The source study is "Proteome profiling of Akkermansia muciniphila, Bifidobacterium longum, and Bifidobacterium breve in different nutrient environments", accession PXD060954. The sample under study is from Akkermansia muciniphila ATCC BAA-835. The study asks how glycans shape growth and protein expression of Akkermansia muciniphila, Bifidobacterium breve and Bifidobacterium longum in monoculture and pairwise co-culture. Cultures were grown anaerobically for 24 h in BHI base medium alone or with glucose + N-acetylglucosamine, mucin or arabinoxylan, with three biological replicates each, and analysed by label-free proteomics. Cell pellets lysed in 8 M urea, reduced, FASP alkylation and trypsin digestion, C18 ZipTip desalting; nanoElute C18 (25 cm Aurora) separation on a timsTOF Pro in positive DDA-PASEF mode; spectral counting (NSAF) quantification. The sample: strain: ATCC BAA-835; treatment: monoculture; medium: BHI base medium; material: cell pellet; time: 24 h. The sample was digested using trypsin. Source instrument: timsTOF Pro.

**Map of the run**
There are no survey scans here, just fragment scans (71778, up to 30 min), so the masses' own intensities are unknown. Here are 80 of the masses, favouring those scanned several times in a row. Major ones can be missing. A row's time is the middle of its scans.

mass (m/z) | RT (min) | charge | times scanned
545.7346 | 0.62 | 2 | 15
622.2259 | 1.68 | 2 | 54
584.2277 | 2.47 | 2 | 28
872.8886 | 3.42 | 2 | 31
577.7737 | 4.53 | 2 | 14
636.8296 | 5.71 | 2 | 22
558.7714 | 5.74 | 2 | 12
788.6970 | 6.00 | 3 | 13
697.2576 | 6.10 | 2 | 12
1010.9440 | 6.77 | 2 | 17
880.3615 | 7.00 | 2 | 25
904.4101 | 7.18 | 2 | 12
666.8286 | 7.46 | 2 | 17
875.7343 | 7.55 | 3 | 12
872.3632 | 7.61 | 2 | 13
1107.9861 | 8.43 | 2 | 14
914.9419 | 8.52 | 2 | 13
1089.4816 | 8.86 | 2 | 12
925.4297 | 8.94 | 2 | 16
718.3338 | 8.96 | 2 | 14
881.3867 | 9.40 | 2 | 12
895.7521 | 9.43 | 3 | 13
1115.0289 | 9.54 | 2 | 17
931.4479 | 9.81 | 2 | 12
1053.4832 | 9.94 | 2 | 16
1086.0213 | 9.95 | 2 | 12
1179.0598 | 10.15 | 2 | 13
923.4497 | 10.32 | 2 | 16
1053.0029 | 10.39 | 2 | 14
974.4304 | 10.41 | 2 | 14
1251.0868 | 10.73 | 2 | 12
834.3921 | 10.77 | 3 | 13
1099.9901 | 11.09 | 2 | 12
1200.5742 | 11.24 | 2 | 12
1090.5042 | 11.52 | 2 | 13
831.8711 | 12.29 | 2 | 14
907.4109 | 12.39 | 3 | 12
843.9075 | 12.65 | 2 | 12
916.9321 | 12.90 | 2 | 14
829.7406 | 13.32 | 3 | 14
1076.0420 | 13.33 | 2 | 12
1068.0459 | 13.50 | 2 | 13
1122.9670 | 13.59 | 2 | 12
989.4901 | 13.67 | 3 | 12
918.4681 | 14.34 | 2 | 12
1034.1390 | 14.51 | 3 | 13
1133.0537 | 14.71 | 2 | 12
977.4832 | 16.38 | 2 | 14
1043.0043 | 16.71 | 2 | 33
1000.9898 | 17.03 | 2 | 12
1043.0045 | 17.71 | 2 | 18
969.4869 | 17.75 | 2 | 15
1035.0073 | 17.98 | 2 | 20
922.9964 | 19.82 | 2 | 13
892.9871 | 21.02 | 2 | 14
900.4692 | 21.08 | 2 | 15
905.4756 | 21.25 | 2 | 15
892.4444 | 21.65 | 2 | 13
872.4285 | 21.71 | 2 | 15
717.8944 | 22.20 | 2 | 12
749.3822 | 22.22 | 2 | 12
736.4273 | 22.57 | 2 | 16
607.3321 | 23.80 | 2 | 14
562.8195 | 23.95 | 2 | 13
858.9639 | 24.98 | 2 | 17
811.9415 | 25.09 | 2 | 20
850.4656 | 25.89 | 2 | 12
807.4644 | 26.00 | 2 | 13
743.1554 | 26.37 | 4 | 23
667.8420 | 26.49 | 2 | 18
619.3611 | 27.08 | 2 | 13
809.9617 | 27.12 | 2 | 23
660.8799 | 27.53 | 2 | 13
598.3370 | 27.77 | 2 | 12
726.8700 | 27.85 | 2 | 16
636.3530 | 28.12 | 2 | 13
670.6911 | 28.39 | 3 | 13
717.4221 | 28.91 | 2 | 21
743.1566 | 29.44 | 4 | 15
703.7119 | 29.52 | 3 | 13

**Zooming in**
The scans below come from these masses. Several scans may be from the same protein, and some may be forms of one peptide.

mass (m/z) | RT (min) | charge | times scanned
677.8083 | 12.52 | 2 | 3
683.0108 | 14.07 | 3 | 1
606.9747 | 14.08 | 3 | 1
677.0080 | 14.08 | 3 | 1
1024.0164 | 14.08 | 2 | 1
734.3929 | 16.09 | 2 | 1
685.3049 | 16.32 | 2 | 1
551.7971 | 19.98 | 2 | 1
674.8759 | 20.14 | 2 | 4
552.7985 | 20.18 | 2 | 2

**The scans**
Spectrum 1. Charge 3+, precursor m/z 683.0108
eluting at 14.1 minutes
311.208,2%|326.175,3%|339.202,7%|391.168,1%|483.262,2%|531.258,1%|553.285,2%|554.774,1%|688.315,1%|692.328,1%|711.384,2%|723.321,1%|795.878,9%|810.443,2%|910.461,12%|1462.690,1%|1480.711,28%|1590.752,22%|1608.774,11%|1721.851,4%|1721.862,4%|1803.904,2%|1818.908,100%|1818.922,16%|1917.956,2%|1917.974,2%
Possible sequences:
#1 EVPIQPDYTGHVLDHAGAK	confident, 99%
Assignments:
| m/z | ion |
|---|---|
| 1818.908 | y17 |
| 1480.711 | y14 |
| 1590.752 | y15-H2O |
| 1608.774 | y15 |
| 795.878 | y15-H2O++ |
| 339.202 | int PIQ |
| 1721.862 | y16 |
| 326.175 | b3 |
| 553.285 | y11++ |
| 483.262 | y5 |
| 711.384 | y7 |
| 1917.974 | y18 |
| 810.443 | y8 |
| 1462.690 | y14-H2O |
| 692.328 | y13++ |

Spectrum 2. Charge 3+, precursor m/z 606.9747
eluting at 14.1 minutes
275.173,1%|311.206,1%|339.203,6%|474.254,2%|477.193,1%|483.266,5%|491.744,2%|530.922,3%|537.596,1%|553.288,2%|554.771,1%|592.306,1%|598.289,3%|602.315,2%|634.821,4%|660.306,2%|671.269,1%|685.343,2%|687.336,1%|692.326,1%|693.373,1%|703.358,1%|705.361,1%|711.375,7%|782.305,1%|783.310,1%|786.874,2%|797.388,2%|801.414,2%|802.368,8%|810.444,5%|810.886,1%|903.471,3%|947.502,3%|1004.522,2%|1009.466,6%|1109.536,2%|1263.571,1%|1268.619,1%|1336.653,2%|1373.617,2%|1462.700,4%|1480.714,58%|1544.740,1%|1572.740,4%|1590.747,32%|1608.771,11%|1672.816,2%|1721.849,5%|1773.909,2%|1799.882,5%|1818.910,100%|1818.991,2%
Against scan 1, the neutral mass is about 228.11 Da lighter. Shared peaks include scan 1's y5, y7, y8, y11++, y13++, y14, y15 and y16.
Possible sequences:
#1 PIQPDYTGHVLDHAGAK	confident, 99%
Assignments:
| m/z | ion |
|---|---|
| 1818.910 | p |
| 1480.714 | y14 |
| 1590.747 | y15-H2O |
| 1608.771 | y15 |
| 711.375 | y7 |
| 339.203 | b3 |
| 1009.466 | b9 |
| 1721.849 | y16 |
| 810.444 | y8 |
| 483.266 | y5 |
| 1462.700 | y14-H2O |
| 634.821 | y12++ |
| 947.502 | y9 |
| 598.289 | y6 |
| 1004.522 | y10 |
| 553.288 | y11++ |
| 474.254 | y9++ |
| 797.388 | b7-H2O |
| 1672.816 | b16 |
| 602.315 | b11-H2O++ |
| 660.306 | b12-NH3++ |
| 1336.653 | b12 |
| 1268.619 | y12 |
| 554.771 | b10++ |
| 311.206 | a3 |
| 1544.740 | b14 |
| 692.326 | y13++ |
| 477.193 | int PDYT |
| 693.373 | y7-H2O |
| 275.173 | y3 |

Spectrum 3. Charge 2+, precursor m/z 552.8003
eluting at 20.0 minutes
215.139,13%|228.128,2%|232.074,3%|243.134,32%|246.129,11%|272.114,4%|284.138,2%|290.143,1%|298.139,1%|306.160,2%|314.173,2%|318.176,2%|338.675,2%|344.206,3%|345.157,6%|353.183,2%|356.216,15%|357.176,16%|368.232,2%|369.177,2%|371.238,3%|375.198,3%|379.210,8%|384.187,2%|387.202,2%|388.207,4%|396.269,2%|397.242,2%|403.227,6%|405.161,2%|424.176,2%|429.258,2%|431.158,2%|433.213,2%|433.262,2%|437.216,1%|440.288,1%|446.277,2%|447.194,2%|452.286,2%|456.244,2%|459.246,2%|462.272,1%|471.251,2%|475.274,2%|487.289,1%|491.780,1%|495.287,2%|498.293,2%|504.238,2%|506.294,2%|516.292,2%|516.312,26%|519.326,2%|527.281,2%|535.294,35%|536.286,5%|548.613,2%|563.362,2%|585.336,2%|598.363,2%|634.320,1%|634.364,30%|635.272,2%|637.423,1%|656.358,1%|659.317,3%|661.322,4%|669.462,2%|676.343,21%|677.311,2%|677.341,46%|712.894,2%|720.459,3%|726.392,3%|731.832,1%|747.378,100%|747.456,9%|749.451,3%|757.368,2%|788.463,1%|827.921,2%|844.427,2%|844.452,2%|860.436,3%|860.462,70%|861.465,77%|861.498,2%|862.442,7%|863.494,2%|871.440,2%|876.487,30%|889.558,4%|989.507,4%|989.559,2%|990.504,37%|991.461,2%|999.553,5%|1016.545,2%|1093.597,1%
Possible sequences:
#1 IELAC[Carbamidomethyl]LIDR isolated at M+2	confident, 99%
Assignments:
| m/z | ion |
|---|---|
| 747.378 | y6 |
| 861.465 | y7 isotope |
| 860.462 | y7 |
| 677.341 | y5 isotope |
| 990.504 | y8 isotope |
| 243.134 | b2 |
| 516.312 | y4 |
| 676.343 | y5 |
| 356.216 | b3 |
| 215.139 | a2 |
| 403.227 | y3 |
| 345.157 | int LAC[Carbamidomethyl] |
| 989.507 | y8 |
| 659.317 | y5-NH3 |
| 338.675 | y5++ |
| 387.202 | int C[Carbamidomethyl]LI |
| 290.143 | y2 |

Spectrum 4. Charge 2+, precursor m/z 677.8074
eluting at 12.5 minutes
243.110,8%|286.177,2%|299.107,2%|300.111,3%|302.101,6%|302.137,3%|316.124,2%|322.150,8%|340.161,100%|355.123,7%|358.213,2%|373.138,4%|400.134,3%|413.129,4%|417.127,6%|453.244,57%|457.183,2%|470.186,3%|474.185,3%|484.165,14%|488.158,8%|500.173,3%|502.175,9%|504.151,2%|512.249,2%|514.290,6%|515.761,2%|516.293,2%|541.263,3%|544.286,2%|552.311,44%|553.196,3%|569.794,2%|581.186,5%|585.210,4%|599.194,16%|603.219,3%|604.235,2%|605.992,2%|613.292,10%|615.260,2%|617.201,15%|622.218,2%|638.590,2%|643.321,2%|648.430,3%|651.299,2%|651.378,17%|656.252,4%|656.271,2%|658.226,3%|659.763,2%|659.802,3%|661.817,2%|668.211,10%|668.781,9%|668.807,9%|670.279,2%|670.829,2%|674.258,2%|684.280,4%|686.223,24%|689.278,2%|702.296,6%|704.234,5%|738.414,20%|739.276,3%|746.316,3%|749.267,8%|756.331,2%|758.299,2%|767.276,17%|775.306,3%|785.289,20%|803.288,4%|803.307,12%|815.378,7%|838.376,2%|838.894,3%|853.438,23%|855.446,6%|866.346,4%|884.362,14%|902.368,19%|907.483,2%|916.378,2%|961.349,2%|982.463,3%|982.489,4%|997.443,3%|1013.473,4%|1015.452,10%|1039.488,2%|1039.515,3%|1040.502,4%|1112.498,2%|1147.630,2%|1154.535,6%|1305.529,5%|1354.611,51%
Possible sequences:
#1 EADGEDSVVIPSH	confident, 99%
Assignments:
| m/z | ion |
|---|---|
| 340.161 | y3 |
| 453.244 | y4 |
| 1354.611 | p |
| 552.311 | y5 |
| 686.223 | b7-H2O |
| 853.438 | y8 |
| 738.414 | y7 |
| 785.289 | b8-H2O |
| 902.368 | b9 |
| 651.378 | y6 |
| 599.194 | b6-H2O |
| 617.201 | b6 |
| 884.362 | b9-H2O |
| 484.165 | b5-H2O |
| 803.307 | b8 |
| 1015.452 | b10 |
| 613.292 | y12++ |
| 668.807 | p-H2O++ |
| 502.175 | b5 |
| 243.110 | y2 |
| 322.150 | y3-H2O |
| 355.123 | b4-H2O |
| 417.127 | int DGED |
| 1154.535 | y11 |
| 704.234 | b7 |
| 373.138 | b4 |
| 982.489 | y9 |
| 997.443 | b10-H2O |
| 775.306 | a8 |
| 474.185 | a5 |
| 1039.515 | y10 |
| 1112.498 | b11 |
| 286.177 | int SVV |

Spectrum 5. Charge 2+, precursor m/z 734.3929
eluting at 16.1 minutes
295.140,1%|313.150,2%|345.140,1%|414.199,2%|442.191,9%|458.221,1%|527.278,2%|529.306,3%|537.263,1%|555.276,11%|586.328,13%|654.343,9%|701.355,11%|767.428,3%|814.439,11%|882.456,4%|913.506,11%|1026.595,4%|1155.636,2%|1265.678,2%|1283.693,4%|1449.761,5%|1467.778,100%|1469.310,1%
Possible sequences:
#1 PSQEIVLDGPGISR	confident, 99%
Assignments:
| m/z | ion |
|---|---|
| 1467.778 | p |
| 586.328 | y6 |
| 555.276 | b5 |
| 701.355 | y7 |
| 814.439 | y8 |
| 913.506 | y9 |
| 442.191 | b4 |
| 654.343 | b6 |
| 1283.693 | y12 |
| 882.456 | b8 |
| 1026.595 | y10 |
| 767.428 | b7 |
| 529.306 | y5 |
| 527.278 | a5 |
| 1265.678 | y12-H2O |
| 1155.636 | y11 |
| 313.150 | b3 |
| 414.199 | a4 |
| 458.221 | int SQEI |
| 295.140 | b3-H2O |
| 537.263 | b5-H2O |
| 345.140 | int SQE |

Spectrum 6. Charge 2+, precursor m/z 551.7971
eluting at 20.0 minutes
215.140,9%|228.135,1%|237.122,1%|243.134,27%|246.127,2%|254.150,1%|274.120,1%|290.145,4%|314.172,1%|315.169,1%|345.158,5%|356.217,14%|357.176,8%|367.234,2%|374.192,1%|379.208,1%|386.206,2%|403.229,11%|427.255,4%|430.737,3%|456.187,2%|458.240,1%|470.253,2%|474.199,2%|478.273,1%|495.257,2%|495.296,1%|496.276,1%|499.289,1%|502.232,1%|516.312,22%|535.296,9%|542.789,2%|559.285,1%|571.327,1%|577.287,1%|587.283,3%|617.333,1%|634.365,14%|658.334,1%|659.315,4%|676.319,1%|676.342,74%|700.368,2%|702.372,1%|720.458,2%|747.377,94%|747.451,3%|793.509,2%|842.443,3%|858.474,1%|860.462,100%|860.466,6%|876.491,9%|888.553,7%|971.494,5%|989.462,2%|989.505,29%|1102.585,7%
Possible sequences:
#1 IELAC[Carbamidomethyl]LIDR	confident, 99%
Assignments:
| m/z | ion |
|---|---|
| 747.377 | y6 |
| 676.342 | y5 |
| 989.505 | y8 |
| 243.134 | b2 |
| 516.312 | y4 |
| 356.217 | b3 |
| 403.229 | y3 |
| 215.140 | a2 |
| 1102.585 | p |
| 860.466 | y7 |
| 345.158 | int LAC[Carbamidomethyl] |
| 971.494 | y8-H2O |
| 290.145 | y2 |
| 659.315 | y5-NH3 |
| 427.255 | b4 |
| 587.283 | b5 |
| 430.737 | y7++ |
| 542.789 | p-H2O++ |
| 700.368 | b6 |
| 474.199 | int ELAC[Carbamidomethyl] |
| 386.206 | y3-NH3 |
| 495.257 | y8++ |
| 246.127 | int C[Carbamidomethyl]L-CO |
| 658.334 | y5-H2O |
| 499.289 | y4-NH3 |
| 559.285 | a5 |
| 374.192 | y6++ |
| 502.232 | int C[Carbamidomethyl]LID |
| 274.120 | int C[Carbamidomethyl]L |
| 314.172 | int ELA |
| 458.240 | int LAC[Carbamidomethyl]L |
Another precursor seems to contribute: NLEIVGVGFR, 2+, precursor 552.31. Ions: b2 228.135, b3 357.176, y3 379.208, y4 478.273, y5 535.296, y6 634.365, y7 747.451, y8 876.491

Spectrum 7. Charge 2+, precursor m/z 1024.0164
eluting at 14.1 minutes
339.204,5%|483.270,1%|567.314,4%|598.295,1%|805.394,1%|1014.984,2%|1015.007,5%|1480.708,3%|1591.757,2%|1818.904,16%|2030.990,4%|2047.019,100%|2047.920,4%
Same neutral mass as scan 1, at another charge and at about the same time. Shared peaks include that scan's y5, y14 and y17.
Possible sequences:
#1 EVPIQPDYTGHVLDHAGAK	possible, 60%
Assignments:
| m/z | ion |
|---|---|
| 2047.019 | p |
| 1818.904 | y17 |
| 1015.007 | p-H2O++ |
| 339.204 | int PIQ |
| 567.314 | b5 |
| 1480.708 | y14 |
| 1591.757 | y15-NH3 |
| 598.295 | y6 |
| 483.270 | y5 |

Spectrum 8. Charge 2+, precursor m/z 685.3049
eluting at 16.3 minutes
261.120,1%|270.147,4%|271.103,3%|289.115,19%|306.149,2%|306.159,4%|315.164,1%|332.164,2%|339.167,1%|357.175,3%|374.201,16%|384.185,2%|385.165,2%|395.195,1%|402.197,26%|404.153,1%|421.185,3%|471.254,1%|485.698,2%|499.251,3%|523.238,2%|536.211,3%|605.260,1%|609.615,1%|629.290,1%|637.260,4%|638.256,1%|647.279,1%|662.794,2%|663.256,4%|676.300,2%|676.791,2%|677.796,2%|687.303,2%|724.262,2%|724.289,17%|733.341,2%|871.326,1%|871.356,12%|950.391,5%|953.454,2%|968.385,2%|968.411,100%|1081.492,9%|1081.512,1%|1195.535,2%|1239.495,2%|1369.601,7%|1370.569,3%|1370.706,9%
Possible sequences:
#1 SSNLPFSTDDMR	confident, 99%
Assignments:
| m/z | ion |
|---|---|
| 968.411 | y8 |
| 402.197 | b4 |
| 289.115 | b3 |
| 724.289 | y6 |
| 374.201 | a4 |
| 871.356 | y7 |
| 1081.492 | y9 |
| 1369.601 | p |
| 950.391 | y8-H2O |
| 306.159 | y2 |
| 637.260 | y5 |
| 663.256 | int PFSTDD |
| 271.103 | b3-H2O |
| 536.211 | y4 |
| 421.185 | y3 |
| 499.251 | b5 |
| 676.791 | p-NH3++ |
| 384.185 | b4-H2O |
| 1195.535 | y10 |
| 733.341 | b7 |
| 676.300 | p-H2O++ |
| 385.165 | b4-NH3 |
| 629.290 | b6-NH3 |
| 261.120 | a3 |
| 404.153 | y3-NH3 |
| 315.164 | int SNL |
| 471.254 | a5 |

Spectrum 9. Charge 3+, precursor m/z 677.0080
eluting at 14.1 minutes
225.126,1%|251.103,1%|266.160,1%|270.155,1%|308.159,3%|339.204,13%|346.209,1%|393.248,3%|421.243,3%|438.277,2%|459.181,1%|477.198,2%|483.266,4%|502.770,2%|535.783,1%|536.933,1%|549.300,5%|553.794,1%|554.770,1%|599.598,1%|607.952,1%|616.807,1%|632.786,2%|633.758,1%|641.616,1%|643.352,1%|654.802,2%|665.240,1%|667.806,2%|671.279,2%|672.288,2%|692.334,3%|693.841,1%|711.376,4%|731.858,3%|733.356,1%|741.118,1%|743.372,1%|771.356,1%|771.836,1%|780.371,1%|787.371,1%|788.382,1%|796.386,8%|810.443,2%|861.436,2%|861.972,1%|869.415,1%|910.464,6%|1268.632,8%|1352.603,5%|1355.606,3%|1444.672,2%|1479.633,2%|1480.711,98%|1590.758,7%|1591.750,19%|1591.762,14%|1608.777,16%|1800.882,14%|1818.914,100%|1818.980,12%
Relative to scan 1, the neutral mass is about 18.01 Da lighter. The peaks in common include that scan's y5, y7, y8, y13++, y14, y15 and y17. Moved by the same mass: that scan's b3 to 308.159.
Possible sequences:
#1 [Glu->pyro-Glu]-EVPIQPDYTGHVLDHAGAK	likely, 70%
Assignments:
| m/z | ion |
|---|---|
| 1818.914 | y17 |
| 1480.711 | y14 |
| 1591.750 | y15-NH3 |
| 1608.777 | y15 |
| 1800.882 | y17-H2O |
| 1591.762 | y15-H2O isotope |
| 339.204 | int PIQ |
| 1268.632 | y12 |
| 796.386 | y15-NH3++ |
| 1590.758 | y15-H2O |
| 549.300 | b5 |
| 711.376 | y7 |
| 483.266 | y5 |
| 731.858 | y14-H2O++ |
| 692.334 | y13++ |
| 421.243 | b4 |
| 308.159 | b3 |
| 393.248 | a4 |
| 861.436 | y16++ |
| 671.279 | int PDYTGH |
| 810.443 | y8 |
| 477.198 | int PDYT |
| 502.770 | y10++ |
| 869.415 | b16-NH3++ |
| 743.372 | b7-H2O |
| 346.209 | y4 |

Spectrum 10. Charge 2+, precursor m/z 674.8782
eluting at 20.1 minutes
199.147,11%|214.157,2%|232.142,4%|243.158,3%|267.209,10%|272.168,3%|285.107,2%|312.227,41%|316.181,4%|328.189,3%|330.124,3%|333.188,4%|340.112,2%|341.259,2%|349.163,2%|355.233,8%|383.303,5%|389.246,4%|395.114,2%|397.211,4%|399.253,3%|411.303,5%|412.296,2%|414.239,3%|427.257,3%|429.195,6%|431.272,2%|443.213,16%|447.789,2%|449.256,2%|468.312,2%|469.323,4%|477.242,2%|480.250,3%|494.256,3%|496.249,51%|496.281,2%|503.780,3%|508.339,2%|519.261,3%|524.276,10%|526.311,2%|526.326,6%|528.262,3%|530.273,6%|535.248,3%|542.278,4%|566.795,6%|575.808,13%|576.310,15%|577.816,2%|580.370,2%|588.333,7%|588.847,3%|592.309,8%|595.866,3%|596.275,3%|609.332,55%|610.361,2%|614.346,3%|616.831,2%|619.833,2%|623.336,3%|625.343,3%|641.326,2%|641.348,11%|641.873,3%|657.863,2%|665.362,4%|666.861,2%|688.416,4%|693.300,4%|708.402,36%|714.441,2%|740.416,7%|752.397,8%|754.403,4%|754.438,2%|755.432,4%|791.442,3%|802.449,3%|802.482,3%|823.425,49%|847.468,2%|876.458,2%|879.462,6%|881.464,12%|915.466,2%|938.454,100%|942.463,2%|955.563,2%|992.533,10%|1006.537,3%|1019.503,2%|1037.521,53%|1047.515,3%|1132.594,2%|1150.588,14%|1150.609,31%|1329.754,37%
Possible sequences:
#1 VVLVDDVLYTGR	confident, 99%
Assignments:
| m/z | ion |
|---|---|
| 938.454 | y8 |
| 609.332 | y5 |
| 1037.521 | y9 |
| 496.249 | y4 |
| 823.425 | y7 |
| 312.227 | b3 |
| 708.402 | y6 |
| 1150.609 | y10 |
| 443.213 | int LVDD |
| 576.310 | y10++ isotope |
| 575.808 | y10++ |
| 641.348 | b6 |
| 199.147 | b2 |
| 592.309 | y5-NH3 |
| 740.416 | b7 |
| 566.795 | y10-H2O++ |
| 429.195 | int VDDV |
| 526.326 | b5 |
| 383.303 | a4 |
| 411.303 | b4 |
| 333.188 | y3 |
| 232.142 | y2 |
| 519.261 | y9++ |
| 623.336 | b6-H2O |
| 625.343 | y11++ |
| 616.831 | y11-NH3++ |
| 1132.594 | y10-H2O |
| 1019.503 | y9-H2O |

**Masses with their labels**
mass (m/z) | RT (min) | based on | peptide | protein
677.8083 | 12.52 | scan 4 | EADGEDSVVIPSH | pyrR
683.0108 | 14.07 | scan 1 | EVPIQPDYTGHVLDHAGAK | pyrR
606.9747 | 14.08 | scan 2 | PIQPDYTGHVLDHAGAK | pyrR
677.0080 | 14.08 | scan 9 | [Glu->pyro-Glu]-EVPIQPDYTGHVLDHAGAK (uncertain) | pyrR, if the peptide is right
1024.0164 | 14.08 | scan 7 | EVPIQPDYTGHVLDHAGAK (uncertain) | pyrR, if the peptide is right
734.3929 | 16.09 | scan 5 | PSQEIVLDGPGISR | pyrR
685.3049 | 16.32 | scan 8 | SSNLPFSTDDMR | pyrR
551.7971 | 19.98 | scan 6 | IELAC[Carbamidomethyl]LIDR | pyrR
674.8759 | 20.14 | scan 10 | VVLVDDVLYTGR | pyrR
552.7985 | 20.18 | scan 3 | IELAC[Carbamidomethyl]LIDR isolated at M+2 | pyrR

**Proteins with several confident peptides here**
- Scans 1, 2, 3, 4, 5, 6, 8 and 10: 7 peptides of Bifunctional protein PyrR (pyrR, B2ULR4). These scans cover residues 4-17, 87-110, 128-136, 140-158 and 165-177 of its 177 residues. Scans 7 and 9 may belong here too.